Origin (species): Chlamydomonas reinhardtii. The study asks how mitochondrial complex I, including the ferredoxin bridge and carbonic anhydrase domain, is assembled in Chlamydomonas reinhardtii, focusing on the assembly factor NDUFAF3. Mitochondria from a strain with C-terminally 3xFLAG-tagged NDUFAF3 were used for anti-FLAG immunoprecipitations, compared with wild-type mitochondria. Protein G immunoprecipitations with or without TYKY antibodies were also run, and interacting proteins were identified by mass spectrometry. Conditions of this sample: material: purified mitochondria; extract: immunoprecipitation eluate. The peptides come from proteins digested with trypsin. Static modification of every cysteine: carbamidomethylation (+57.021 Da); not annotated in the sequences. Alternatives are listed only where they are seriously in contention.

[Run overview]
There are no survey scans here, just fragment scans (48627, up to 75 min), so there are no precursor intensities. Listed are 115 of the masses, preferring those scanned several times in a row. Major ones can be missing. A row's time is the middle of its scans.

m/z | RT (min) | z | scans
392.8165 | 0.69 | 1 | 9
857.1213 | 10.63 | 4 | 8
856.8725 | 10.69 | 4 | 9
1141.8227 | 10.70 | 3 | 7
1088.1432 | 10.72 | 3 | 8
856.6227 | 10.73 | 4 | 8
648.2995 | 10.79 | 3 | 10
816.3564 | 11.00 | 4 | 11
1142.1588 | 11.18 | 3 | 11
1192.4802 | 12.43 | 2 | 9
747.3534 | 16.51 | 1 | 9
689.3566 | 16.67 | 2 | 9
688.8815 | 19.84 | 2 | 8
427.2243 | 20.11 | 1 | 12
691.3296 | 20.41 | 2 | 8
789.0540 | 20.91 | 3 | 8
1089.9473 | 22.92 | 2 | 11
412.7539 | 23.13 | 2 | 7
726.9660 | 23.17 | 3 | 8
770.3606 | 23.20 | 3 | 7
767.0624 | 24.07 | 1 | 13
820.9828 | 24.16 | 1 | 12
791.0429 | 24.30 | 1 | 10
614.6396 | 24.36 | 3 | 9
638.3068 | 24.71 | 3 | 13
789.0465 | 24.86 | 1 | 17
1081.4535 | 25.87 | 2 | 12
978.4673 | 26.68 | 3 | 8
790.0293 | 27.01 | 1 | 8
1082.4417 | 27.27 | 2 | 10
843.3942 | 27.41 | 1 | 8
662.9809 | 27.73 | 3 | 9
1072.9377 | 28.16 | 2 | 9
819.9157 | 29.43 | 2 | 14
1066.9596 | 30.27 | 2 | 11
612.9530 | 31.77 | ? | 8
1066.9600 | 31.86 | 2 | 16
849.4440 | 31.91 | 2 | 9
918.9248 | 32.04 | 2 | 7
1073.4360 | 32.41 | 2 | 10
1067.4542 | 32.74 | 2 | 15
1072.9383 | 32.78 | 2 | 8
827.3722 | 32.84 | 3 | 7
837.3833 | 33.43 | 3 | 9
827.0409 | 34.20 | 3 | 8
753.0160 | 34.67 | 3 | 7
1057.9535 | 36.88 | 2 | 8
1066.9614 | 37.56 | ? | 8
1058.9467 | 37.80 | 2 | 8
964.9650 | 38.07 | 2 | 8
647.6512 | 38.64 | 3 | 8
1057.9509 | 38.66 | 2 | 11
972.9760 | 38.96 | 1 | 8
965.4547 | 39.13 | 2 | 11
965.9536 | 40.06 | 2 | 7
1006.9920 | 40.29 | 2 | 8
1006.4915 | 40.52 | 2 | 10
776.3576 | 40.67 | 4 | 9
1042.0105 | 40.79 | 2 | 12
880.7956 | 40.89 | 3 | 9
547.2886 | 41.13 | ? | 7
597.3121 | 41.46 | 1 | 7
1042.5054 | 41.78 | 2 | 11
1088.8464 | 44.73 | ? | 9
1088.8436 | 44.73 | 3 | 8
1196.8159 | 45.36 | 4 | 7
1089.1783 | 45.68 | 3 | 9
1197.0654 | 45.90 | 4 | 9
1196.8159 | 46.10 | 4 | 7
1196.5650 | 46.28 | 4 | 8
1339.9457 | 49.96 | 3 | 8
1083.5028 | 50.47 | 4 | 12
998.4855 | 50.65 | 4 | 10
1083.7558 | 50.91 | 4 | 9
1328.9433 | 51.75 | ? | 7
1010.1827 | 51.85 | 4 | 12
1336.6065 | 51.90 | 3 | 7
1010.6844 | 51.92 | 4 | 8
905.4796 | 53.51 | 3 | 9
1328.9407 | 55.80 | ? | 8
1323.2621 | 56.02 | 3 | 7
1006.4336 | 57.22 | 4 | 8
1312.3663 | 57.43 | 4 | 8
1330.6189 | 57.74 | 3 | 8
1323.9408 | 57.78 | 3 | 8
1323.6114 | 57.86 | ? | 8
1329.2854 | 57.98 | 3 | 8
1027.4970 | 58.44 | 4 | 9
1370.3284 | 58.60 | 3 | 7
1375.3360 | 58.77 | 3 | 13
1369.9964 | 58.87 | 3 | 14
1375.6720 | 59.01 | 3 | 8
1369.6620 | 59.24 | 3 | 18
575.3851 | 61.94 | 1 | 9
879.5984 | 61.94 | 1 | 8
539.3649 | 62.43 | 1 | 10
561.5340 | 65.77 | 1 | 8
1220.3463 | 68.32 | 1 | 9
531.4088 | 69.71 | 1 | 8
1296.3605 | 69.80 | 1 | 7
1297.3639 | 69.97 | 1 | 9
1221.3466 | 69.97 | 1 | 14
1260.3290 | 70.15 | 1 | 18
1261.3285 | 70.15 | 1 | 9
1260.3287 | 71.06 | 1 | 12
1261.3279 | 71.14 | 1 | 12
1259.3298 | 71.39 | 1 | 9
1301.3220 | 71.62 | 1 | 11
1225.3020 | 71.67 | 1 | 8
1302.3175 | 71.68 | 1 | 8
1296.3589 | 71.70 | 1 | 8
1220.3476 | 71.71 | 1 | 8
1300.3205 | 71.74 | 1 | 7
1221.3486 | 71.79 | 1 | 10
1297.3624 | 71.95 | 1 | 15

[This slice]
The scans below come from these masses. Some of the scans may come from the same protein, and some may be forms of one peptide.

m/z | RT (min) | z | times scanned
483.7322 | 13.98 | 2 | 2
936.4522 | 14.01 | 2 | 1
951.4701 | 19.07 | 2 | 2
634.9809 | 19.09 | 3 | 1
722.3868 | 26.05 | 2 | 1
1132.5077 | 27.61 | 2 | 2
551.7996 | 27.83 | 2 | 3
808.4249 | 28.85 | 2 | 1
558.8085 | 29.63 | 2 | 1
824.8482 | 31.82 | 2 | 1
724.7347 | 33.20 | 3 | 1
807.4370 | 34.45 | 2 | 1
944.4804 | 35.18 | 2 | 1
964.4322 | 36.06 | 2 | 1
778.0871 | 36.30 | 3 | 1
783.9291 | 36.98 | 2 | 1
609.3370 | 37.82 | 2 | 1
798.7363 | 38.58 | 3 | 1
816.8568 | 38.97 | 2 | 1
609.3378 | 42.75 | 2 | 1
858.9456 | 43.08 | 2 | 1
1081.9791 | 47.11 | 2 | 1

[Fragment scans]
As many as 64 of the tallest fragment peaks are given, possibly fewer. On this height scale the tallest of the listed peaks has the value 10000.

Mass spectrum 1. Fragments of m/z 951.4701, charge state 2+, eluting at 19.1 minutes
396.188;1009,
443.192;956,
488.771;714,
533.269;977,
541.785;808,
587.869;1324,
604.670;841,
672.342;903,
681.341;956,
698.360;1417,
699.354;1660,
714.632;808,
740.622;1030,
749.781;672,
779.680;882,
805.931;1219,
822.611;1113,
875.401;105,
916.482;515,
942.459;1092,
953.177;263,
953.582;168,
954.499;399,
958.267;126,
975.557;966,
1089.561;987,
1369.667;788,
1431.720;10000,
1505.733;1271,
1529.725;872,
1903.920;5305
Ranking: {"GAQVDAGVDDATLRPSSSR": 0.60}
From: Uncharacterized protein (CHLRE_13g571100v5, A0A2K3CZN7), if the peptide is right
Peak identities:
396.188;1009 (?),
443.192;956 (?),
488.771;714 (?),
533.269;977 (y5),
541.785;808 (?),
587.869;1324 (?),
604.670;841 (?),
672.342;903 (y6-NH3),
681.341;956 (?),
698.360;1417 (b8),
699.354;1660 (?),
714.632;808 (?),
740.622;1030 (?),
749.781;672 (?),
779.680;882 (?),
805.931;1219 (?),
822.611;1113 (?),
875.401;105 (?),
916.482;515 (?),
942.459;1092 (parent-H2O 2+),
953.177;263 (?),
953.582;168 (?),
954.499;399 (?),
958.267;126 (?),
975.557;966 (?),
1089.561;987 (y10),
1369.667;788 (b14),
1431.720;10000 (y14),
1505.733;1271 (?),
1529.725;872 (y15-NH3),
1903.920;5305 (?)

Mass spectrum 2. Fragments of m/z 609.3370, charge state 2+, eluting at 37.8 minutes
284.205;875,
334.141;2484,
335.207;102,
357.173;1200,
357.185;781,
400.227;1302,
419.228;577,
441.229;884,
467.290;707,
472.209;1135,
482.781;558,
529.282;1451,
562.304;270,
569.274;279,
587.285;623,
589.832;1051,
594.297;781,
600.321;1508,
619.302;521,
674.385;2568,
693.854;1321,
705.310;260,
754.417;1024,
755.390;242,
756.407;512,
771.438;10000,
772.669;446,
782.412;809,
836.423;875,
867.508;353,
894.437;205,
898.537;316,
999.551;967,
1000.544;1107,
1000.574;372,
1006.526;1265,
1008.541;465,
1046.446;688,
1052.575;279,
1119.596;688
Ranking: {"FADLPSELVAR": 0.60}
From: Uncharacterized protein (CHLRE_08g373583v5, A0A2K3DHI0), if the peptide is right
Peak identities:
284.205;875 (?),
334.141;2484 (b3),
335.207;102 (?),
357.173;1200 (?),
357.185;781 (?),
400.227;1302 (?),
419.228;577 (?),
441.229;884 (?),
467.290;707 (?),
472.209;1135 (?),
482.781;558 (?),
529.282;1451 (?),
562.304;270 (?),
569.274;279 (?),
587.285;623 (?),
589.832;1051 (?),
594.297;781 (?),
600.321;1508 (parent-H2O 2+),
619.302;521 (?),
674.385;2568 (y6),
693.854;1321 (?),
705.310;260 (?),
754.417;1024 (y7-NH3),
755.390;242 (?),
756.407;512 (?),
771.438;10000 (y7),
772.669;446 (?),
782.412;809 (?),
836.423;875 (?),
867.508;353 (y8-NH3),
894.437;205 (?),
898.537;316 (?),
999.551;967 (y9),
1000.544;1107 (?),
1000.574;372 (?),
1006.526;1265 (?),
1008.541;465 (?),
1046.446;688 (?),
1052.575;279 (y10-H2O),
1119.596;688 (?)

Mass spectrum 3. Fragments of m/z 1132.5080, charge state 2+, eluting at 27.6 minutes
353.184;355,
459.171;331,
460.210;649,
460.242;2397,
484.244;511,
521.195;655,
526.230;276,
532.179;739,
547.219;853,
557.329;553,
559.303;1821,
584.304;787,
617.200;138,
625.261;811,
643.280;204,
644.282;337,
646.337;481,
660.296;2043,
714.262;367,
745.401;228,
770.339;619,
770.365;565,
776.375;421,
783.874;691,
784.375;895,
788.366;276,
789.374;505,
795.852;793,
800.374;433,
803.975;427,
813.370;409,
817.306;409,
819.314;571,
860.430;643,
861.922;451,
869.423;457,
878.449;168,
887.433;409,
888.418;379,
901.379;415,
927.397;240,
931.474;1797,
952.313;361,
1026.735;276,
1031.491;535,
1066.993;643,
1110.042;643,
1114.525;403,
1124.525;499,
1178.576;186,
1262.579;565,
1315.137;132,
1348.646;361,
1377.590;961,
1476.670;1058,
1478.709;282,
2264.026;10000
Ranking: {"MATDQLQVDEDSGEVSVSEPK": 0.99}
From: Flagellar radial spoke protein 5 (RSP5, Q27YU7)
Peak identities:
353.184;355 (?),
459.171;331 (internal VDED),
460.210;649 (?),
460.242;2397 (y4),
484.244;511 (?),
521.195;655 (?),
526.230;276 (?),
532.179;739 (?),
547.219;853 (b5),
557.329;553 (?),
559.303;1821 (y5),
584.304;787 (?),
617.200;138 (?),
625.261;811 (?),
643.280;204 (b6-NH3),
644.282;337 (?),
646.337;481 (y6),
660.296;2043 (b6),
714.262;367 (?),
745.401;228 (y7),
770.339;619 (b7-H2O),
770.365;565 (?),
776.375;421 (?),
783.874;691 (?),
784.375;895 (?),
788.366;276 (b7),
789.374;505 (?),
795.852;793 (?),
800.374;433 (?),
803.975;427 (?),
813.370;409 (?),
817.306;409 (?),
819.314;571 (?),
860.430;643 (?),
861.922;451 (?),
869.423;457 (b8-H2O),
878.449;168 (?),
887.433;409 (b8),
888.418;379 (?),
901.379;415 (?),
927.397;240 (?),
931.474;1797 (y9),
952.313;361 (?),
1026.735;276 (?),
1031.491;535 (y19 2+),
1066.993;643 (y20 2+),
1110.042;643 (?),
1114.525;403 (?),
1124.525;499 (?),
1178.576;186 (?),
1262.579;565 (y12),
1315.137;132 (?),
1348.646;361 (?),
1377.590;961 (y13),
1476.670;1058 (y14),
1478.709;282 (?),
2264.026;10000 (parent)

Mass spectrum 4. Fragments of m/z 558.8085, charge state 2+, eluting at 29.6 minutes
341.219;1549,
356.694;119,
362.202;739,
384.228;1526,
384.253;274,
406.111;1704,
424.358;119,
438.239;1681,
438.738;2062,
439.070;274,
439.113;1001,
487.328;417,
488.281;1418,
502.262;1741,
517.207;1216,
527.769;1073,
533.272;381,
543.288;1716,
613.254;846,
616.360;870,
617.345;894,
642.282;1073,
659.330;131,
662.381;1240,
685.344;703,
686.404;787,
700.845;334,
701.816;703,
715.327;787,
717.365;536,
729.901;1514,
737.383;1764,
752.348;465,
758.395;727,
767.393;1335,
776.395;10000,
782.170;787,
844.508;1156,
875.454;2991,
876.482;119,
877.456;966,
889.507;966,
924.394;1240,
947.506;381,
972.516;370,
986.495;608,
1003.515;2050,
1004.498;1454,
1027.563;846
Ranking: {"LGAVCENLLK": 0.98}
From: SAM domain-containing protein (CHLRE_16g687966v5, A0A2K3CW66)
Peak identities:
341.219;1549 (b4),
356.694;119 (?),
362.202;739 (?),
384.228;1526 (?),
384.253;274 (?),
406.111;1704 (?),
424.358;119 (?),
438.239;1681 (y7 2+),
438.738;2062 (?),
439.070;274 (?),
439.113;1001 (?),
487.328;417 (y4),
488.281;1418 (?),
502.262;1741 (y9 2+),
517.207;1216 (internal CENL),
527.769;1073 (?),
533.272;381 (?),
543.288;1716 (?),
613.254;846 (?),
616.360;870 (y5),
617.345;894 (?),
642.282;1073 (?),
659.330;131 (?),
662.381;1240 (?),
685.344;703 (?),
686.404;787 (?),
700.845;334 (?),
701.816;703 (?),
715.327;787 (?),
717.365;536 (?),
729.901;1514 (?),
737.383;1764 (?),
752.348;465 (?),
758.395;727 (y6-H2O),
767.393;1335 (?),
776.395;10000 (y6),
782.170;787 (?),
844.508;1156 (?),
875.454;2991 (y7),
876.482;119 (?),
877.456;966 (?),
889.507;966 (?),
924.394;1240 (?),
947.506;381 (?),
972.516;370 (?),
986.495;608 (y9-NH3),
1003.515;2050 (y9),
1004.498;1454 (?),
1027.563;846 (?)

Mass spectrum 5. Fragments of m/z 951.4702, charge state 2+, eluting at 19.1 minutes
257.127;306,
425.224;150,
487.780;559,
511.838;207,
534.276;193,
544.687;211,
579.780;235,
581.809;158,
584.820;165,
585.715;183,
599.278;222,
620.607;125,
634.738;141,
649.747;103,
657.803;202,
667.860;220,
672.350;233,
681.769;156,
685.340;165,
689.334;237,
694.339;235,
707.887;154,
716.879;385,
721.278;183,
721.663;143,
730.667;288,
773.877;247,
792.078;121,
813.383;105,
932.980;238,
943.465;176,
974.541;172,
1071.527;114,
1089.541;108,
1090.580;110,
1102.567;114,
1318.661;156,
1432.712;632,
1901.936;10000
Ranking: {"GAQVDAGVDDATLRPSSSR": 0.90}
From: Uncharacterized protein (CHLRE_13g571100v5, A0A2K3CZN7)
Peak identities:
257.127;306 (b3),
425.224;150 (?),
487.780;559 (y9 2+),
511.838;207 (?),
534.276;193 (?),
544.687;211 (?),
579.780;235 (?),
581.809;158 (?),
584.820;165 (?),
585.715;183 (?),
599.278;222 (b7),
620.607;125 (?),
634.738;141 (?),
649.747;103 (?),
657.803;202 (?),
667.860;220 (?),
672.350;233 (y6-NH3),
681.769;156 (?),
685.340;165 (b14 2+),
689.334;237 (?),
694.339;235 (?),
707.887;154 (?),
716.879;385 (?),
721.278;183 (?),
721.663;143 (?),
730.667;288 (?),
773.877;247 (y15 2+),
792.078;121 (?),
813.383;105 (b9),
932.980;238 (?),
943.465;176 (?),
974.541;172 (y9),
1071.527;114 (?),
1089.541;108 (?),
1090.580;110 (?),
1102.567;114 (?),
1318.661;156 (?),
1432.712;632 (?),
1901.936;10000 (parent)

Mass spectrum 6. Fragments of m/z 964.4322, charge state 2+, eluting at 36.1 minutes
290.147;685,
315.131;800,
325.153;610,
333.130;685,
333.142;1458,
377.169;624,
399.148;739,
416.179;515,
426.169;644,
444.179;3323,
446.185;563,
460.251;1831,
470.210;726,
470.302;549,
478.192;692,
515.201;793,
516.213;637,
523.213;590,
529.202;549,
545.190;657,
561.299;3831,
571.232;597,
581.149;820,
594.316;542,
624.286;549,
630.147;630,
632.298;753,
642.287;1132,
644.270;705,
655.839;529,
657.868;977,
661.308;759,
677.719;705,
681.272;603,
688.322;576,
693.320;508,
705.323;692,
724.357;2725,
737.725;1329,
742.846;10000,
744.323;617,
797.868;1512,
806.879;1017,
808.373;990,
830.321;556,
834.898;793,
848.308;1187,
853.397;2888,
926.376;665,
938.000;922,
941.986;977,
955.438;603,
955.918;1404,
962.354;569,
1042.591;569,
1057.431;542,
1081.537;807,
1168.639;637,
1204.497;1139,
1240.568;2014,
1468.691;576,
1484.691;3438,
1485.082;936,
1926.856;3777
Ranking: {"EADQPFCNLEYTGIDR": 0.99}
From: Paladin (CHLRE_01g054800v5, A0A2K3E8A8)
Peak identities:
290.147;685 (y2),
315.131;800 (internal ADQ),
325.153;610 (?),
333.130;685 (?),
333.142;1458 (?),
377.169;624 (?),
399.148;739 (?),
416.179;515 (a4),
426.169;644 (b4-H2O),
444.179;3323 (b4),
446.185;563 (?),
460.251;1831 (y4),
470.210;726 (?),
470.302;549 (?),
478.192;692 (?),
515.201;793 (?),
516.213;637 (?),
523.213;590 (b5-H2O),
529.202;549 (?),
545.190;657 (?),
561.299;3831 (y5),
571.232;597 (?),
581.149;820 (?),
594.316;542 (?),
624.286;549 (?),
630.147;630 (?),
632.298;753 (?),
642.287;1132 (?),
644.270;705 (?),
655.839;529 (?),
657.868;977 (?),
661.308;759 (?),
677.719;705 (?),
681.272;603 (?),
688.322;576 (?),
693.320;508 (?),
705.323;692 (?),
724.357;2725 (y6),
737.725;1329 (?),
742.846;10000 (y12 2+),
744.323;617 (?),
797.868;1512 (y13-H2O 2+),
806.879;1017 (y13 2+),
808.373;990 (?),
830.321;556 (b7-H2O),
834.898;793 (?),
848.308;1187 (b7),
853.397;2888 (y7),
926.376;665 (?),
938.000;922 (?),
941.986;977 (?),
955.438;603 (parent-H2O 2+),
955.918;1404 (parent-NH3 2+),
962.354;569 (b8),
1042.591;569 (?),
1057.431;542 (b9-H2O),
1081.537;807 (?),
1168.639;637 (?),
1204.497;1139 (b10),
1240.568;2014 (y10),
1468.691;576 (?),
1484.691;3438 (y12),
1485.082;936 (?),
1926.856;3777 (?)

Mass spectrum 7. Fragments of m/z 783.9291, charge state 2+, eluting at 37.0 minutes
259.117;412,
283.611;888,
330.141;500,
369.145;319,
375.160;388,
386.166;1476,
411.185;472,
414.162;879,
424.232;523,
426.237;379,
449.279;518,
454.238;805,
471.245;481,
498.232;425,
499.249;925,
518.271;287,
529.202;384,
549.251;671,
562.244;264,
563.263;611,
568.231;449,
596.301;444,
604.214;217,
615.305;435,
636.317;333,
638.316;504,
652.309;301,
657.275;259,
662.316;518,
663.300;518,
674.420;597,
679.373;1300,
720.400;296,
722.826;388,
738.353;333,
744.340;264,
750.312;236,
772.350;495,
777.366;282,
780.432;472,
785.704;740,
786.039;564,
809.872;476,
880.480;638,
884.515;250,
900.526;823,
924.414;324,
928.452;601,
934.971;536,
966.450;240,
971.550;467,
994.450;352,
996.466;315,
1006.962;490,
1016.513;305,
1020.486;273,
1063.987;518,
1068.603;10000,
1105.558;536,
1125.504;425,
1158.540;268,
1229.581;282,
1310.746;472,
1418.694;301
Ranking: {"GAQELPAPEIVISSR": 0.90}
From: Paladin (CHLRE_01g054800v5, A0A2K3E8A8)
Peak identities:
259.117;412 (?),
283.611;888 (?),
330.141;500 (?),
369.145;319 (b4-NH3),
375.160;388 (?),
386.166;1476 (b4),
411.185;472 (?),
414.162;879 (?),
424.232;523 (?),
426.237;379 (?),
449.279;518 (?),
454.238;805 (?),
471.245;481 (?),
498.232;425 (?),
499.249;925 (b5),
518.271;287 (?),
529.202;384 (?),
549.251;671 (?),
562.244;264 (?),
563.263;611 (?),
568.231;449 (?),
596.301;444 (b6),
604.214;217 (?),
615.305;435 (?),
636.317;333 (?),
638.316;504 (?),
652.309;301 (?),
657.275;259 (?),
662.316;518 (?),
663.300;518 (?),
674.420;597 (y6),
679.373;1300 (?),
720.400;296 (?),
722.826;388 (?),
738.353;333 (?),
744.340;264 (?),
750.312;236 (?),
772.350;495 (?),
777.366;282 (?),
780.432;472 (?),
785.704;740 (?),
786.039;564 (?),
809.872;476 (?),
880.480;638 (?),
884.515;250 (?),
900.526;823 (y8),
924.414;324 (?),
928.452;601 (?),
934.971;536 (?),
966.450;240 (?),
971.550;467 (y9),
994.450;352 (?),
996.466;315 (?),
1006.962;490 (?),
1016.513;305 (?),
1020.486;273 (?),
1063.987;518 (?),
1068.603;10000 (y10),
1105.558;536 (?),
1125.504;425 (?),
1158.540;268 (?),
1229.581;282 (?),
1310.746;472 (y12),
1418.694;301 (?)

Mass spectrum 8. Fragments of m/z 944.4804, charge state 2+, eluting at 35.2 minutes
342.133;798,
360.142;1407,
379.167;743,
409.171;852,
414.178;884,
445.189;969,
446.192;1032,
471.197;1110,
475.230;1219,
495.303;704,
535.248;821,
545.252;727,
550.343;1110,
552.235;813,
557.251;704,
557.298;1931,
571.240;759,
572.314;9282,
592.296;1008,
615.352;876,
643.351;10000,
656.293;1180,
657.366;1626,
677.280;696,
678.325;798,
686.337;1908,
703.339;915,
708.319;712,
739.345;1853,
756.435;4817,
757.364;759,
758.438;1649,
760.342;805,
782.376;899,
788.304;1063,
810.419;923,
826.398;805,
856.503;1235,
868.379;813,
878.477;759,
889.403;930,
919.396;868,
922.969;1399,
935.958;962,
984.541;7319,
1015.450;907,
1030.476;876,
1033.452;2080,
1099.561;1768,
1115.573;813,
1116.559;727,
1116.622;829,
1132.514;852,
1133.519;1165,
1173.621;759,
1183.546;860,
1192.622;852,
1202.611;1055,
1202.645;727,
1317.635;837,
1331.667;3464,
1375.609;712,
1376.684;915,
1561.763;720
Ranking: {"VQVTEESMEVLAPAASAR": 0.99}
From: Methyltransferase domain-containing protein (CHLRE_09g389200v5, A0A2K3DDM0)
Peak identities:
342.133;798 (?),
360.142;1407 (internal TEE),
379.167;743 (?),
409.171;852 (?),
414.178;884 (?),
445.189;969 (?),
446.192;1032 (?),
471.197;1110 (?),
475.230;1219 (?),
495.303;704 (?),
535.248;821 (?),
545.252;727 (?),
550.343;1110 (?),
552.235;813 (?),
557.251;704 (?),
557.298;1931 (b5),
571.240;759 (?),
572.314;9282 (y6),
592.296;1008 (?),
615.352;876 (?),
643.351;10000 (y7),
656.293;1180 (?),
657.366;1626 (?),
677.280;696 (?),
678.325;798 (?),
686.337;1908 (b6),
703.339;915 (?),
708.319;712 (?),
739.345;1853 (?),
756.435;4817 (y8),
757.364;759 (?),
758.438;1649 (?),
760.342;805 (?),
782.376;899 (?),
788.304;1063 (?),
810.419;923 (?),
826.398;805 (?),
856.503;1235 (?),
868.379;813 (?),
878.477;759 (?),
889.403;930 (?),
919.396;868 (?),
922.969;1399 (?),
935.958;962 (parent-NH3 2+),
984.541;7319 (y10),
1015.450;907 (b9-H2O),
1030.476;876 (?),
1033.452;2080 (b9),
1099.561;1768 (?),
1115.573;813 (y11),
1116.559;727 (?),
1116.622;829 (?),
1132.514;852 (b10),
1133.519;1165 (b10 iso1),
1173.621;759 (?),
1183.546;860 (?),
1192.622;852 (?),
1202.611;1055 (y12),
1202.645;727 (?),
1317.635;837 (?),
1331.667;3464 (y13),
1375.609;712 (?),
1376.684;915 (?),
1561.763;720 (y15)

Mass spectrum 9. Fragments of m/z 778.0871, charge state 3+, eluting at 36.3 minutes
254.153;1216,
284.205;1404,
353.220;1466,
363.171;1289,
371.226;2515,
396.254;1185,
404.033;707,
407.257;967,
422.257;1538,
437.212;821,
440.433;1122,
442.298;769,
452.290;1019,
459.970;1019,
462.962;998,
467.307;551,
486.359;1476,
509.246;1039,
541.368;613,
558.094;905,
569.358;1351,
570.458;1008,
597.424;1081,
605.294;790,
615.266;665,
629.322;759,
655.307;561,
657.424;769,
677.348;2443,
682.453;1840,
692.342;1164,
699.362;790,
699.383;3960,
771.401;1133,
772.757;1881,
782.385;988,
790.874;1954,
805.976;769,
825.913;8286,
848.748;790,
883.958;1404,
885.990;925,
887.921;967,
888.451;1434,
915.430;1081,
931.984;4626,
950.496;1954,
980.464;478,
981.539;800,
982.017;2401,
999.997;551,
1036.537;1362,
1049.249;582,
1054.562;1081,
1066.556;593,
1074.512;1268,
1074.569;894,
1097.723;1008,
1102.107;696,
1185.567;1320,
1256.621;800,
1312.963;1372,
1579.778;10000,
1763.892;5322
Ranking: {"LASVVVLAPEPDDKAQPLDAAGR": 0.90}
From: Elongation factor Ts, mitochondrial (EFTS, A0A2K3DA57)
Peak identities:
254.153;1216 (b3-H2O),
284.205;1404 (?),
353.220;1466 (b4-H2O),
363.171;1289 (?),
371.226;2515 (b4),
396.254;1185 (?),
404.033;707 (?),
407.257;967 (?),
422.257;1538 (?),
437.212;821 (?),
440.433;1122 (?),
442.298;769 (?),
452.290;1019 (b5-H2O),
459.970;1019 (?),
462.962;998 (?),
467.307;551 (?),
486.359;1476 (?),
509.246;1039 (?),
541.368;613 (a6),
558.094;905 (?),
569.358;1351 (b6),
570.458;1008 (?),
597.424;1081 (?),
605.294;790 (?),
615.266;665 (?),
629.322;759 (?),
655.307;561 (internal PDDKAQ),
657.424;769 (?),
677.348;2443 (y13 2+),
682.453;1840 (b7),
692.342;1164 (?),
699.362;790 (?),
699.383;3960 (y7),
771.401;1133 (?),
772.757;1881 (?),
782.385;988 (?),
790.874;1954 (?),
805.976;769 (?),
825.913;8286 (y16 2+),
848.748;790 (?),
883.958;1404 (?),
885.990;925 (?),
887.921;967 (?),
888.451;1434 (?),
915.430;1081 (?),
931.984;4626 (y18 2+),
950.496;1954 (?),
980.464;478 (?),
981.539;800 (?),
982.017;2401 (?),
999.997;551 (?),
1036.537;1362 (?),
1049.249;582 (?),
1054.562;1081 (?),
1066.556;593 (?),
1074.512;1268 (?),
1074.569;894 (y21 2+),
1097.723;1008 (?),
1102.107;696 (?),
1185.567;1320 (?),
1256.621;800 (y12),
1312.963;1372 (?),
1579.778;10000 (y15),
1763.892;5322 (y17)

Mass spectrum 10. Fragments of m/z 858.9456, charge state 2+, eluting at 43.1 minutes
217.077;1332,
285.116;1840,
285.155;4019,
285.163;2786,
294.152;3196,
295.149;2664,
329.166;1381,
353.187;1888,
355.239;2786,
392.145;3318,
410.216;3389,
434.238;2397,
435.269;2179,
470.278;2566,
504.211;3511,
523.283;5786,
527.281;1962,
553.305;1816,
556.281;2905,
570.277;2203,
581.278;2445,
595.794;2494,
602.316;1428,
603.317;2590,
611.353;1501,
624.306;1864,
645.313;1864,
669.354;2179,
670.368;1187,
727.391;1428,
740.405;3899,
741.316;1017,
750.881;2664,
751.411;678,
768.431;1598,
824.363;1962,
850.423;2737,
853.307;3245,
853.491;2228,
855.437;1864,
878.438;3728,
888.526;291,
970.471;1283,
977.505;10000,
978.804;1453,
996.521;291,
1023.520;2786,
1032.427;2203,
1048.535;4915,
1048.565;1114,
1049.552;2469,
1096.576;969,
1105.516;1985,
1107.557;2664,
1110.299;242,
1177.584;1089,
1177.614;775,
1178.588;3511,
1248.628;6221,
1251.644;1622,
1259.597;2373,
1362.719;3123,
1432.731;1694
Ranking: {"VNAALAEAVEANEFIR": 0.90}
From: Complex 1 LYR protein domain-containing protein (CHLRE_07g332150v5, A8IGW2)
Peak identities:
217.077;1332 (?),
285.116;1840 (?),
285.155;4019 (b3),
285.163;2786 (?),
294.152;3196 (?),
295.149;2664 (?),
329.166;1381 (?),
353.187;1888 (?),
355.239;2786 (?),
392.145;3318 (?),
410.216;3389 (?),
434.238;2397 (?),
435.269;2179 (y3),
470.278;2566 (?),
504.211;3511 (?),
523.283;5786 (b6-NH3),
527.281;1962 (?),
553.305;1816 (?),
556.281;2905 (?),
570.277;2203 (?),
581.278;2445 (?),
595.794;2494 (?),
602.316;1428 (?),
603.317;2590 (?),
611.353;1501 (?),
624.306;1864 (?),
645.313;1864 (?),
669.354;2179 (b7),
670.368;1187 (?),
727.391;1428 (?),
740.405;3899 (b8),
741.316;1017 (?),
750.881;2664 (?),
751.411;678 (?),
768.431;1598 (?),
824.363;1962 (?),
850.423;2737 (parent-NH3 2+),
853.307;3245 (?),
853.491;2228 (?),
855.437;1864 (?),
878.438;3728 (y7),
888.526;291 (?),
970.471;1283 (?),
977.505;10000 (y8),
978.804;1453 (?),
996.521;291 (?),
1023.520;2786 (?),
1032.427;2203 (?),
1048.535;4915 (y9),
1048.565;1114 (?),
1049.552;2469 (?),
1096.576;969 (?),
1105.516;1985 (?),
1107.557;2664 (?),
1110.299;242 (?),
1177.584;1089 (y10),
1177.614;775 (?),
1178.588;3511 (?),
1248.628;6221 (y11),
1251.644;1622 (?),
1259.597;2373 (?),
1362.719;3123 (?),
1432.731;1694 (y13)

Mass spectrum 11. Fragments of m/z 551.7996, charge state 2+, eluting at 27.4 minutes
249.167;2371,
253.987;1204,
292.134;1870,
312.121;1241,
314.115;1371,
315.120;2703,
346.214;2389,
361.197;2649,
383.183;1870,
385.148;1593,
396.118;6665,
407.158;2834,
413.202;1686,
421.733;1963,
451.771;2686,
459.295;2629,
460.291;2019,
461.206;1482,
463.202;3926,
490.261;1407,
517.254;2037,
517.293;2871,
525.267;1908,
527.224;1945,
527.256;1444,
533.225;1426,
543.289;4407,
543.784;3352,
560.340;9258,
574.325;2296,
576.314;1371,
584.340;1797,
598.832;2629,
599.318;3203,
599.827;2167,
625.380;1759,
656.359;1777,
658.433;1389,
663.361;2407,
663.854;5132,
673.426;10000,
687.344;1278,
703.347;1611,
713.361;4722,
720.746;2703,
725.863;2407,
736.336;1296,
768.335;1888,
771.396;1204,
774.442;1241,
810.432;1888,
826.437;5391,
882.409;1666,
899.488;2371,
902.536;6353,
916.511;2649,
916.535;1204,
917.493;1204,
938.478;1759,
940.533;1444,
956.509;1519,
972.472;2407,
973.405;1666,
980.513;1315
Ranking: {"WNELTIQAK": 0.75}
From: Flagellar radial spoke protein 5 (RSP5, Q27YU7), if the peptide is right
Peak identities:
249.167;2371 (?),
253.987;1204 (?),
292.134;1870 (?),
312.121;1241 (?),
314.115;1371 (?),
315.120;2703 (?),
346.214;2389 (y3),
361.197;2649 (?),
383.183;1870 (?),
385.148;1593 (?),
396.118;6665 (?),
407.158;2834 (?),
413.202;1686 (?),
421.733;1963 (?),
451.771;2686 (?),
459.295;2629 (y4),
460.291;2019 (?),
461.206;1482 (?),
463.202;3926 (?),
490.261;1407 (?),
517.254;2037 (?),
517.293;2871 (?),
525.267;1908 (?),
527.224;1945 (?),
527.256;1444 (?),
533.225;1426 (?),
543.289;4407 (parent-NH3 2+),
543.784;3352 (?),
560.340;9258 (y5),
574.325;2296 (?),
576.314;1371 (?),
584.340;1797 (?),
598.832;2629 (?),
599.318;3203 (?),
599.827;2167 (?),
625.380;1759 (?),
656.359;1777 (?),
658.433;1389 (?),
663.361;2407 (?),
663.854;5132 (?),
673.426;10000 (y6),
687.344;1278 (?),
703.347;1611 (?),
713.361;4722 (?),
720.746;2703 (?),
725.863;2407 (?),
736.336;1296 (?),
768.335;1888 (?),
771.396;1204 (?),
774.442;1241 (?),
810.432;1888 (?),
826.437;5391 (?),
882.409;1666 (?),
899.488;2371 (y8-NH3),
902.536;6353 (?),
916.511;2649 (y8),
916.535;1204 (?),
917.493;1204 (?),
938.478;1759 (b8-H2O),
940.533;1444 (?),
956.509;1519 (?),
972.472;2407 (?),
973.405;1666 (?),
980.513;1315 (?)

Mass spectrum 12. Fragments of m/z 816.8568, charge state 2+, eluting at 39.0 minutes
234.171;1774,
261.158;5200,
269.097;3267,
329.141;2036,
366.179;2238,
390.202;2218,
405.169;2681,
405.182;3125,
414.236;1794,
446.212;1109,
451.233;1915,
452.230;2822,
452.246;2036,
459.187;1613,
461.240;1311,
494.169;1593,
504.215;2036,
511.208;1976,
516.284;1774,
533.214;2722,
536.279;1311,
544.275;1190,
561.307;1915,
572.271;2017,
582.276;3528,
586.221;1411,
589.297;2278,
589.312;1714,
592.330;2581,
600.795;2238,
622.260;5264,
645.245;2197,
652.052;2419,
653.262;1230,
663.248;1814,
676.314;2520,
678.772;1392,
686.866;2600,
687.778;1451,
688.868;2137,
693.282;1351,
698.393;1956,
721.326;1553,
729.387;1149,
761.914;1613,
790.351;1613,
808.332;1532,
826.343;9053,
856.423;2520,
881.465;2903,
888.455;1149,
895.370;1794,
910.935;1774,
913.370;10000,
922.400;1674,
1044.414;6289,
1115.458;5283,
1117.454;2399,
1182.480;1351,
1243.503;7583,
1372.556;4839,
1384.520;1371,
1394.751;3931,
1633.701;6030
Ranking: {"LFEQAMSDEMFER": 0.99}
From: Uncharacterized protein (CHLRE_13g571100v5, A0A2K3CZN7)
Peak identities:
234.171;1774 (?),
261.158;5200 (b2),
269.097;3267 (?),
329.141;2036 (?),
366.179;2238 (?),
390.202;2218 (b3),
405.169;2681 (?),
405.182;3125 (?),
414.236;1794 (?),
446.212;1109 (?),
451.233;1915 (y3),
452.230;2822 (?),
452.246;2036 (?),
459.187;1613 (?),
461.240;1311 (?),
494.169;1593 (?),
504.215;2036 (?),
511.208;1976 (?),
516.284;1774 (?),
533.214;2722 (?),
536.279;1311 (?),
544.275;1190 (?),
561.307;1915 (a5),
572.271;2017 (b5-NH3),
582.276;3528 (y4),
586.221;1411 (?),
589.297;2278 (b5),
589.312;1714 (?),
592.330;2581 (?),
600.795;2238 (?),
622.260;5264 (y10 2+),
645.245;2197 (?),
652.052;2419 (?),
653.262;1230 (?),
663.248;1814 (?),
676.314;2520 (?),
678.772;1392 (?),
686.866;2600 (?),
687.778;1451 (?),
688.868;2137 (?),
693.282;1351 (?),
698.393;1956 (?),
721.326;1553 (?),
729.387;1149 (?),
761.914;1613 (?),
790.351;1613 (b7-NH3),
808.332;1532 (parent-NH3 2+),
826.343;9053 (y6),
856.423;2520 (?),
881.465;2903 (?),
888.455;1149 (?),
895.370;1794 (y7-H2O),
910.935;1774 (?),
913.370;10000 (y7),
922.400;1674 (b8),
1044.414;6289 (y8),
1115.458;5283 (y9),
1117.454;2399 (?),
1182.480;1351 (b10),
1243.503;7583 (y10),
1372.556;4839 (y11),
1384.520;1371 (?),
1394.751;3931 (?),
1633.701;6030 (?)

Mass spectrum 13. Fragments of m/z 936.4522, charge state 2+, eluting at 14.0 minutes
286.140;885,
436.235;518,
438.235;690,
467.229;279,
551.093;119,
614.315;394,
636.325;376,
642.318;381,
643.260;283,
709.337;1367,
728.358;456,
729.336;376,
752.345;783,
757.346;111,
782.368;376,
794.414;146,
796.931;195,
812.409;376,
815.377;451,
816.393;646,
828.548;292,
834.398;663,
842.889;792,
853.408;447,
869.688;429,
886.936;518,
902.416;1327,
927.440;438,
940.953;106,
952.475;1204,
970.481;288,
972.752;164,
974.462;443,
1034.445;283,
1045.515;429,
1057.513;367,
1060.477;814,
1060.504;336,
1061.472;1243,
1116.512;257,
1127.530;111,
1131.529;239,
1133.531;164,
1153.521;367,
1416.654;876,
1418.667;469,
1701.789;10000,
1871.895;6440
Ranking: {"VAPTSPTSASASSPACQPR": 0.90}
From: RAP domain-containing protein (CHLRE_03g145947v5, A0A2K3DVF1)
Peak identities:
286.140;885 (internal PTS),
436.235;518 (?),
438.235;690 (b5-H2O),
467.229;279 (?),
551.093;119 (?),
614.315;394 (?),
636.325;376 (b7-H2O),
642.318;381 (?),
643.260;283 (?),
709.337;1367 (?),
728.358;456 (y6),
729.336;376 (?),
752.345;783 (y15 2+),
757.346;111 (?),
782.368;376 (?),
794.414;146 (b9-H2O),
796.931;195 (?),
812.409;376 (b9),
815.377;451 (y7),
816.393;646 (?),
828.548;292 (?),
834.398;663 (?),
842.889;792 (y17-NH3 2+),
853.408;447 (?),
869.688;429 (?),
886.936;518 (?),
902.416;1327 (y8),
927.440;438 (parent-H2O 2+),
940.953;106 (?),
952.475;1204 (b11-H2O),
970.481;288 (b11),
972.752;164 (?),
974.462;443 (?),
1034.445;283 (?),
1045.515;429 (?),
1057.513;367 (b12),
1060.477;814 (y10),
1060.504;336 (?),
1061.472;1243 (?),
1116.512;257 (?),
1127.530;111 (?),
1131.529;239 (y11),
1133.531;164 (?),
1153.521;367 (?),
1416.654;876 (y14),
1418.667;469 (?),
1701.789;10000 (y17),
1871.895;6440 (parent)

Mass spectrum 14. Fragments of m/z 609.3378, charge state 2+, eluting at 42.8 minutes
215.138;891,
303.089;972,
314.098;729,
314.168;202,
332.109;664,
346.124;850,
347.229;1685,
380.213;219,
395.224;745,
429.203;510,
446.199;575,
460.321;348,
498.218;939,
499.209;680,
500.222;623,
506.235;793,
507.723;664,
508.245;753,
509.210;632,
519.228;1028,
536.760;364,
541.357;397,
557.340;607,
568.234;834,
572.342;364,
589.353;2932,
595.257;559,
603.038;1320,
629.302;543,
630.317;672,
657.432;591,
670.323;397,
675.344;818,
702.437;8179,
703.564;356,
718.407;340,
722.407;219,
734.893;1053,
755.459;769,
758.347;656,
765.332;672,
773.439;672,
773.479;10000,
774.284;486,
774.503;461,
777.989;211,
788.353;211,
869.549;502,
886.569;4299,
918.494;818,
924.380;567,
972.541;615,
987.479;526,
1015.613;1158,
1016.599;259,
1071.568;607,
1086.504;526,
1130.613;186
Ranking: {"SDELALEILSK": 0.99}
From: Agmatine deiminase (CHLRE_01g009350v5, A0A2K3E5A5)
Peak identities:
215.138;891 (?),
303.089;972 (?),
314.098;729 (b3-H2O),
314.168;202 (?),
332.109;664 (b3),
346.124;850 (?),
347.229;1685 (y3),
380.213;219 (?),
395.224;745 (?),
429.203;510 (?),
446.199;575 (?),
460.321;348 (y4),
498.218;939 (b5-H2O),
499.209;680 (?),
500.222;623 (?),
506.235;793 (?),
507.723;664 (?),
508.245;753 (?),
509.210;632 (?),
519.228;1028 (?),
536.760;364 (?),
541.357;397 (?),
557.340;607 (?),
568.234;834 (?),
572.342;364 (?),
589.353;2932 (y5),
595.257;559 (?),
603.038;1320 (?),
629.302;543 (b6),
630.317;672 (?),
657.432;591 (?),
670.323;397 (?),
675.344;818 (?),
702.437;8179 (y6),
703.564;356 (?),
718.407;340 (?),
722.407;219 (?),
734.893;1053 (?),
755.459;769 (y7-H2O),
758.347;656 (b7),
765.332;672 (?),
773.439;672 (?),
773.479;10000 (y7),
774.284;486 (?),
774.503;461 (?),
777.989;211 (?),
788.353;211 (?),
869.549;502 (y8-NH3),
886.569;4299 (y8),
918.494;818 (?),
924.380;567 (?),
972.541;615 (?),
987.479;526 (?),
1015.613;1158 (y9),
1016.599;259 (?),
1071.568;607 (b10),
1086.504;526 (?),
1130.613;186 (y10)

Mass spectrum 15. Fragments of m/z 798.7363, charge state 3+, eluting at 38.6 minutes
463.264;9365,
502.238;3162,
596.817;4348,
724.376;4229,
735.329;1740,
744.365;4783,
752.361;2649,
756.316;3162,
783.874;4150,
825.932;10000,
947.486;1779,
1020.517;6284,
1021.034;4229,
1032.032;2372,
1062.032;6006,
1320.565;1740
Ranking: {"GPAEFELPERDVEPLAPADSVR": 0.60}
From: SAM domain-containing protein (CHLRE_16g687966v5, A0A2K3CW66), if the peptide is right
Peak identities:
463.264;9365 (y9 2+),
502.238;3162 (b5),
596.817;4348 (?),
724.376;4229 (?),
735.329;1740 (?),
744.365;4783 (b7),
752.361;2649 (?),
756.316;3162 (?),
783.874;4150 (b14 2+),
825.932;10000 (y15 2+),
947.486;1779 (?),
1020.517;6284 (y18 2+),
1021.034;4229 (?),
1032.032;2372 (?),
1062.032;6006 (?),
1320.565;1740 (?)

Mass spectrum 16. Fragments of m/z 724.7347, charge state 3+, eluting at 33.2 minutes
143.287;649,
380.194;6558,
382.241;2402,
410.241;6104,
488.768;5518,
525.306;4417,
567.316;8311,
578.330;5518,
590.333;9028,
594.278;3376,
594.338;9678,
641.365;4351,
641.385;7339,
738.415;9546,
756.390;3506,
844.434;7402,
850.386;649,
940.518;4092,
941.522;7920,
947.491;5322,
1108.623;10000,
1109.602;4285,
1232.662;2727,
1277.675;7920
Ranking: {"VAAAPAASVPASAPAAIDPAAVQR": 0.90}
From: Methyltransferase domain-containing protein (CHLRE_09g389200v5, A0A2K3DDM0)
Peak identities:
143.287;649 (?),
380.194;6558 (?),
382.241;2402 (?),
410.241;6104 (b5),
488.768;5518 (?),
525.306;4417 (?),
567.316;8311 (?),
578.330;5518 (?),
590.333;9028 (y12 2+),
594.278;3376 (?),
594.338;9678 (?),
641.365;4351 (y6),
641.385;7339 (?),
738.415;9546 (b9),
756.390;3506 (y7),
844.434;7402 (?),
850.386;649 (?),
940.518;4092 (y9),
941.522;7920 (?),
947.491;5322 (?),
1108.623;10000 (y11),
1109.602;4285 (?),
1232.662;2727 (b15),
1277.675;7920 (?)

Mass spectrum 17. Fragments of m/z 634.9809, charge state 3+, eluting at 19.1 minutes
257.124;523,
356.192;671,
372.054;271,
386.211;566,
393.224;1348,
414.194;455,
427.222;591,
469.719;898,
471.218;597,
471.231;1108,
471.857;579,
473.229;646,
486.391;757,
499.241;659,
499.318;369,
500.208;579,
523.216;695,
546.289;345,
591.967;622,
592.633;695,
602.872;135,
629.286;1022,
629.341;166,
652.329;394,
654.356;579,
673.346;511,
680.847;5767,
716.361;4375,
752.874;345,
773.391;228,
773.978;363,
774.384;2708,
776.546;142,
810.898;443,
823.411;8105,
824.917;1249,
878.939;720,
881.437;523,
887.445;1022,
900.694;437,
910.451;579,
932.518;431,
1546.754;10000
Ranking: {"GAQVDAGVDDATLRPSSSR selected as M+1": 0.90}
From: Uncharacterized protein (CHLRE_13g571100v5, A0A2K3CZN7)
Peak identities:
257.124;523 (b3),
356.192;671 (b4),
372.054;271 (?),
386.211;566 (?),
393.224;1348 (?),
414.194;455 (?),
427.222;591 (?),
469.719;898 (?),
471.218;597 (b5),
471.231;1108 (?),
471.857;579 (?),
473.229;646 (?),
486.391;757 (?),
499.241;659 (?),
499.318;369 (?),
500.208;579 (?),
523.216;695 (?),
546.289;345 (?),
591.967;622 (?),
592.633;695 (?),
602.872;135 (?),
629.286;1022 (?),
629.341;166 (?),
652.329;394 (y12 2+),
654.356;579 (?),
673.346;511 (?),
680.847;5767 (y13 2+),
716.361;4375 (y14 2+),
752.874;345 (?),
773.391;228 (?),
773.978;363 (?),
774.384;2708 (?),
776.546;142 (?),
810.898;443 (?),
823.411;8105 (y16 2+),
824.917;1249 (?),
878.939;720 (?),
881.437;523 (?),
887.445;1022 (y17 2+),
900.694;437 (?),
910.451;579 (?),
932.518;431 (?),
1546.754;10000 (y15)

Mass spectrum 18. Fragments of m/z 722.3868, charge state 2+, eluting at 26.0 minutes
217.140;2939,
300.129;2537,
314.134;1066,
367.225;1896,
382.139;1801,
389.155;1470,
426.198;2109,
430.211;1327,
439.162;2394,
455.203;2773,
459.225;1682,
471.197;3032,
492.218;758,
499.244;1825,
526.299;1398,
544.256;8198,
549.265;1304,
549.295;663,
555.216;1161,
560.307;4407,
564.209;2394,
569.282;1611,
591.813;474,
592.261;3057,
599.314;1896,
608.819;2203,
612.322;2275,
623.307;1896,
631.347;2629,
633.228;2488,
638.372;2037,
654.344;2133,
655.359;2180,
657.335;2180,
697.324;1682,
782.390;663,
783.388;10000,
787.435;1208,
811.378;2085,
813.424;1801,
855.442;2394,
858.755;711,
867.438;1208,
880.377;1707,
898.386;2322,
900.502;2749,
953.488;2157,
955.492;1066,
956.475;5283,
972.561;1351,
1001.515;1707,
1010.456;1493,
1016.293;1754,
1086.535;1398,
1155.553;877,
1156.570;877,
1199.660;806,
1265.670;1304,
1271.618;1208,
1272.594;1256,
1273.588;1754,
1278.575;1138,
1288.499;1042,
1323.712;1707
Ranking: {"MINNALGVAPTSAGK": 0.90}
From: Heat shock 22 kDa protein, chloroplastic (P12811)
Peak identities:
217.140;2939 (a2),
300.129;2537 (internal NNA),
314.134;1066 (?),
367.225;1896 (?),
382.139;1801 (?),
389.155;1470 (?),
426.198;2109 (?),
430.211;1327 (?),
439.162;2394 (?),
455.203;2773 (b4-H2O),
459.225;1682 (?),
471.197;3032 (?),
492.218;758 (?),
499.244;1825 (?),
526.299;1398 (?),
544.256;8198 (b5),
549.265;1304 (?),
549.295;663 (?),
555.216;1161 (?),
560.307;4407 (y6),
564.209;2394 (?),
569.282;1611 (?),
591.813;474 (y13-NH3 2+),
592.261;3057 (?),
599.314;1896 (?),
608.819;2203 (?),
612.322;2275 (?),
623.307;1896 (?),
631.347;2629 (y7),
633.228;2488 (?),
638.372;2037 (?),
654.344;2133 (?),
655.359;2180 (?),
657.335;2180 (b6),
697.324;1682 (b7-NH3),
782.390;663 (?),
783.388;10000 (?),
787.435;1208 (y9),
811.378;2085 (?),
813.424;1801 (b8),
855.442;2394 (?),
858.755;711 (?),
867.438;1208 (b9-NH3),
880.377;1707 (?),
898.386;2322 (?),
900.502;2749 (y10),
953.488;2157 (?),
955.492;1066 (?),
956.475;5283 (?),
972.561;1351 (?),
1001.515;1707 (?),
1010.456;1493 (?),
1016.293;1754 (?),
1086.535;1398 (?),
1155.553;877 (?),
1156.570;877 (?),
1199.660;806 (y13),
1265.670;1304 (?),
1271.618;1208 (?),
1272.594;1256 (?),
1273.588;1754 (?),
1278.575;1138 (?),
1288.499;1042 (?),
1323.712;1707 (?)

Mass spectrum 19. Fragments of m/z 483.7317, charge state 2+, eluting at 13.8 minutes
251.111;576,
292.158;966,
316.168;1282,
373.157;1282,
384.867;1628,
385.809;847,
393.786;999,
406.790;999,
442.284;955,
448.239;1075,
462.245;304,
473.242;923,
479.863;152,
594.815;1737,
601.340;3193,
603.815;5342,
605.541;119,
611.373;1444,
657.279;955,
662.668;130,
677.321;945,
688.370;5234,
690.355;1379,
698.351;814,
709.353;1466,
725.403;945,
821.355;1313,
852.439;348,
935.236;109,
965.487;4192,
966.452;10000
Ranking: {"DYSKYYK": 0.75}
Peak identities:
251.111;576 (?),
292.158;966 (?),
316.168;1282 (?),
373.157;1282 (?),
384.867;1628 (?),
385.809;847 (?),
393.786;999 (?),
406.790;999 (?),
442.284;955 (?),
448.239;1075 (?),
462.245;304 (?),
473.242;923 (y3),
479.863;152 (?),
594.815;1737 (?),
601.340;3193 (y4),
603.815;5342 (?),
605.541;119 (?),
611.373;1444 (?),
657.279;955 (b5),
662.668;130 (?),
677.321;945 (?),
688.370;5234 (y5),
690.355;1379 (?),
698.351;814 (?),
709.353;1466 (?),
725.403;945 (?),
821.355;1313 (?),
852.439;348 (?),
935.236;109 (?),
965.487;4192 (?),
966.452;10000 (parent)

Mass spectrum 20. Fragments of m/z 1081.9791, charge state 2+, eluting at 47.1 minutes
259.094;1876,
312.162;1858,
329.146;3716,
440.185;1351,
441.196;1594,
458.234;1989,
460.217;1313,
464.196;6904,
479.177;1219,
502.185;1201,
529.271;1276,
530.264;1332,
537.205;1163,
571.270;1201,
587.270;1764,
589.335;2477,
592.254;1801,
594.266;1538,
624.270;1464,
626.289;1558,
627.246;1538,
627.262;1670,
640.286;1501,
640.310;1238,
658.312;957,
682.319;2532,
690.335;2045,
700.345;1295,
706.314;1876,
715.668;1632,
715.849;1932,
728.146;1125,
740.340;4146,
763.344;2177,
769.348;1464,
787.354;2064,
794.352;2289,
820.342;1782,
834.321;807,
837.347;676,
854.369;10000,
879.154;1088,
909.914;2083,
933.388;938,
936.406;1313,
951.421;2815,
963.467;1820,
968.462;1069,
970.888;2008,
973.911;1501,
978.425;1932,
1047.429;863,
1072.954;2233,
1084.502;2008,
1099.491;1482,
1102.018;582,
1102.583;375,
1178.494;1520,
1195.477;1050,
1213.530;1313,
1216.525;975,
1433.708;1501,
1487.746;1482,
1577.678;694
Ranking: {"ESLEQAEYNMLDLYCER": 0.99}
From: Uncharacterized protein (CHLRE_09g398700v5, A0A2K3DCZ6)
Peak identities:
259.094;1876 (?),
312.162;1858 (b3-H2O),
329.146;3716 (internal EQA),
440.185;1351 (?),
441.196;1594 (b4-H2O),
458.234;1989 (?),
460.217;1313 (?),
464.196;6904 (y3),
479.177;1219 (?),
502.185;1201 (?),
529.271;1276 (?),
530.264;1332 (?),
537.205;1163 (?),
571.270;1201 (?),
587.270;1764 (b5),
589.335;2477 (?),
592.254;1801 (?),
594.266;1538 (?),
624.270;1464 (?),
626.289;1558 (?),
627.246;1538 (?),
627.262;1670 (y4),
640.286;1501 (b6-H2O),
640.310;1238 (?),
658.312;957 (b6),
682.319;2532 (?),
690.335;2045 (?),
700.345;1295 (?),
706.314;1876 (?),
715.668;1632 (?),
715.849;1932 (?),
728.146;1125 (?),
740.340;4146 (y5),
763.344;2177 (?),
769.348;1464 (b7-H2O),
787.354;2064 (b7),
794.352;2289 (?),
820.342;1782 (?),
834.321;807 (?),
837.347;676 (y6-H2O),
854.369;10000 (?),
879.154;1088 (?),
909.914;2083 (?),
933.388;938 (b8-NH3),
936.406;1313 (?),
951.421;2815 (y7-NH3),
963.467;1820 (?),
968.462;1069 (y7),
970.888;2008 (?),
973.911;1501 (?),
978.425;1932 (?),
1047.429;863 (b9-NH3),
1072.954;2233 (parent-H2O 2+),
1084.502;2008 (?),
1099.491;1482 (y8),
1102.018;582 (?),
1102.583;375 (?),
1178.494;1520 (b10-NH3),
1195.477;1050 (b10),
1213.530;1313 (y9),
1216.525;975 (?),
1433.708;1501 (?),
1487.746;1482 (?),
1577.678;694 (?)

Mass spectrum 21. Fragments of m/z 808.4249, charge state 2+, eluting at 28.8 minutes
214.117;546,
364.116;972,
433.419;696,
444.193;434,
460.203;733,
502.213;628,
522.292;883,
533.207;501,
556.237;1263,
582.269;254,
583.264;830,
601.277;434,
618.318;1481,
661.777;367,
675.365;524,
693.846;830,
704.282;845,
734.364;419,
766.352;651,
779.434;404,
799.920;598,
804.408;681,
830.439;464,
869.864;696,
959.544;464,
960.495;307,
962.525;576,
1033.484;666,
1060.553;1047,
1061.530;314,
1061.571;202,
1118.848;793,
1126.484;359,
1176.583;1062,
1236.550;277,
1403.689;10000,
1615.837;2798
Ranking: {"VLPMNTGVEGGETAIK": 0.90}
From: Ornithine aminotransferase (CHLRE_11g474800v5, A8JFR4)
Peak identities:
214.117;546 (?),
364.116;972 (?),
433.419;696 (?),
444.193;434 (internal PMNT),
460.203;733 (?),
502.213;628 (?),
522.292;883 (?),
533.207;501 (?),
556.237;1263 (?),
582.269;254 (?),
583.264;830 (?),
601.277;434 (?),
618.318;1481 (?),
661.777;367 (?),
675.365;524 (y7),
693.846;830 (?),
704.282;845 (?),
734.364;419 (?),
766.352;651 (?),
779.434;404 (?),
799.920;598 (?),
804.408;681 (y8),
830.439;464 (?),
869.864;696 (?),
959.544;464 (?),
960.495;307 (y10),
962.525;576 (?),
1033.484;666 (?),
1060.553;1047 (?),
1061.530;314 (?),
1061.571;202 (?),
1118.848;793 (?),
1126.484;359 (?),
1176.583;1062 (?),
1236.550;277 (?),
1403.689;10000 (y14),
1615.837;2798 (parent)

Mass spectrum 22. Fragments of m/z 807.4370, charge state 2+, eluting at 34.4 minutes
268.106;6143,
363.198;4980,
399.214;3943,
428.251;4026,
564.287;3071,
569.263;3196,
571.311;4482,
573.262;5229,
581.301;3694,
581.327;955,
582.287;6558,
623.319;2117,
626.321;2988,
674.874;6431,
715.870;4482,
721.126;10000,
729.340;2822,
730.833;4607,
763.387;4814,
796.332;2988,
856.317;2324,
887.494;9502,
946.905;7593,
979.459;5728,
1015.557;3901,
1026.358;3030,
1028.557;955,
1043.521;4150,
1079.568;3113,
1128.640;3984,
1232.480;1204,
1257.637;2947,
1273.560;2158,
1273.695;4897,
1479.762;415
Ranking: no peptide assigned

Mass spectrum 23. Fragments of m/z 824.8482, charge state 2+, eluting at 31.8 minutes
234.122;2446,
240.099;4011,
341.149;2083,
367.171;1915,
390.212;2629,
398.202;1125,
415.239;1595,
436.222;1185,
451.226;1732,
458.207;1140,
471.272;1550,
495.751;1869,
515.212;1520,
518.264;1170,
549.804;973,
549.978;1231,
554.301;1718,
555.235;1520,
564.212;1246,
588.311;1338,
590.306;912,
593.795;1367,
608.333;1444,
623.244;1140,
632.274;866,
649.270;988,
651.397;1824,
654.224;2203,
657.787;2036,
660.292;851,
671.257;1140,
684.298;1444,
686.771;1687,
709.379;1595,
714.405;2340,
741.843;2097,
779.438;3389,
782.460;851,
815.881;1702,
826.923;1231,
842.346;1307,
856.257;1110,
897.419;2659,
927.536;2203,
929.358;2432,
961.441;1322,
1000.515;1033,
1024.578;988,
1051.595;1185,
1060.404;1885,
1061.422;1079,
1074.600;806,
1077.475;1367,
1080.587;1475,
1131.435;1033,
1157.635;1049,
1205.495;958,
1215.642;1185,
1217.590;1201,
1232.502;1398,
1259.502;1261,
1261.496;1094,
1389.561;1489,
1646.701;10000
Against scan 12, this peptide measures about 15.98 Da heavier. The peaks in common include that scan's y3. Shifted by that mass: that scan's y7 to 929.358, y8 to 1060.404, y9 to 1131.435, y10 to 1259.502.
Ranking: {"LFEQAMSDEM(ox)FER": 0.90}
From: Uncharacterized protein (CHLRE_13g571100v5, A0A2K3CZN7)
Peak identities:
234.122;2446 (?),
240.099;4011 (?),
341.149;2083 (?),
367.171;1915 (?),
390.212;2629 (?),
398.202;1125 (?),
415.239;1595 (?),
436.222;1185 (?),
451.226;1732 (y3),
458.207;1140 (?),
471.272;1550 (?),
495.751;1869 (?),
515.212;1520 (?),
518.264;1170 (b4),
549.804;973 (?),
549.978;1231 (?),
554.301;1718 (?),
555.235;1520 (?),
564.212;1246 (?),
588.311;1338 (?),
590.306;912 (?),
593.795;1367 (?),
608.333;1444 (?),
623.244;1140 (?),
632.274;866 (?),
649.270;988 (?),
651.397;1824 (?),
654.224;2203 (?),
657.787;2036 (?),
660.292;851 (?),
671.257;1140 (?),
684.298;1444 (?),
686.771;1687 (?),
709.379;1595 (?),
714.405;2340 (?),
741.843;2097 (?),
779.438;3389 (?),
782.460;851 (?),
815.881;1702 (?),
826.923;1231 (?),
842.346;1307 (y6),
856.257;1110 (?),
897.419;2659 (?),
927.536;2203 (?),
929.358;2432 (y7),
961.441;1322 (?),
1000.515;1033 (?),
1024.578;988 (?),
1051.595;1185 (?),
1060.404;1885 (y8),
1061.422;1079 (?),
1074.600;806 (?),
1077.475;1367 (?),
1080.587;1475 (?),
1131.435;1033 (y9),
1157.635;1049 (?),
1205.495;958 (?),
1215.642;1185 (?),
1217.590;1201 (?),
1232.502;1398 (?),
1259.502;1261 (y10),
1261.496;1094 (?),
1389.561;1489 (?),
1646.701;10000 (?)

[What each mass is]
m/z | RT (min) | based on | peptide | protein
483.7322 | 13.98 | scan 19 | DYSKYYK (uncertain) | -
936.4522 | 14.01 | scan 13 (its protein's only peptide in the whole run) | VAPTSPTSASASSPACQPR | RAP domain-containing protein (A0A2K3DVF1) (rests on one peptide)
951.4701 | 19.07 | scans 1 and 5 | GAQVDAGVDDATLRPSSSR | Uncharacterized protein (A0A2K3CZN7)
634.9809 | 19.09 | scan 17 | GAQVDAGVDDATLRPSSSR selected as M+1 | Uncharacterized protein (A0A2K3CZN7)
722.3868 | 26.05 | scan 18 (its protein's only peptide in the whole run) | MINNALGVAPTSAGK | Heat shock 22 kDa protein, chloroplastic (P12811) (rests on one peptide)
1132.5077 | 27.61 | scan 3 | MATDQLQVDEDSGEVSVSEPK | RSP5
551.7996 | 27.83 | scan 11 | WNELTIQAK (uncertain) | RSP5, if the peptide is right
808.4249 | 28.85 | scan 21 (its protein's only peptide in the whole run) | VLPMNTGVEGGETAIK | Ornithine aminotransferase (A8JFR4) (rests on one peptide)
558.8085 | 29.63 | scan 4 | LGAVCENLLK | SAM domain-containing protein (A0A2K3CW66)
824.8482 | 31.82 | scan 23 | LFEQAMSDEM(ox)FER | Uncharacterized protein (A0A2K3CZN7)
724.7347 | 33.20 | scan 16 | VAAAPAASVPASAPAAIDPAAVQR | Methyltransferase domain-containing protein (A0A2K3DDM0)
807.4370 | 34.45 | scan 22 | not assigned | -
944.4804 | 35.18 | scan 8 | VQVTEESMEVLAPAASAR | Methyltransferase domain-containing protein (A0A2K3DDM0)
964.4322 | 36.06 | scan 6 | EADQPFCNLEYTGIDR | Paladin (A0A2K3E8A8)
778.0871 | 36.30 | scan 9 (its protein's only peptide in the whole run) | LASVVVLAPEPDDKAQPLDAAGR | EFTS (rests on one peptide)
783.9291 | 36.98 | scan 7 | GAQELPAPEIVISSR | Paladin (A0A2K3E8A8)
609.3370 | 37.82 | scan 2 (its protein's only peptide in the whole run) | FADLPSELVAR (uncertain) | Uncharacterized protein (A0A2K3DHI0), if the peptide is right (rests on one peptide)
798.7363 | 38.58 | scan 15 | GPAEFELPERDVEPLAPADSVR (uncertain) | SAM domain-containing protein (A0A2K3CW66), if the peptide is right
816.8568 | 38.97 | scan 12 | LFEQAMSDEMFER | Uncharacterized protein (A0A2K3CZN7)
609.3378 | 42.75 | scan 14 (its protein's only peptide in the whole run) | SDELALEILSK | Agmatine deiminase (A0A2K3E5A5) (rests on one peptide)
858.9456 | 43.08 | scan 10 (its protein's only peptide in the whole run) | VNAALAEAVEANEFIR | Complex 1 LYR protein domain-containing protein (A8IGW2) (rests on one peptide)
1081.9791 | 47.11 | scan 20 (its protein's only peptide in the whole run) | ESLEQAEYNMLDLYCER | Uncharacterized protein (A0A2K3DCZ6) (rests on one peptide)

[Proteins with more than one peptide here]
- Scans 5, 12, 17 and 23: 2 peptides of Uncharacterized protein (CHLRE_13g571100v5, A0A2K3CZN7). These scans cover residues 33-64 of its 64 residues. Scan 1 may belong here too.
- Scans 6 and 7: 2 peptides of Paladin (CHLRE_01g054800v5, A0A2K3E8A8). These scans cover residues 8-22 and 113-128 of its 1272 residues.
- Scans 8 and 16: 2 peptides of Methyltransferase domain-containing protein (CHLRE_09g389200v5, A0A2K3DDM0). These scans cover residues 243-260 and 415-438 of its 474 residues.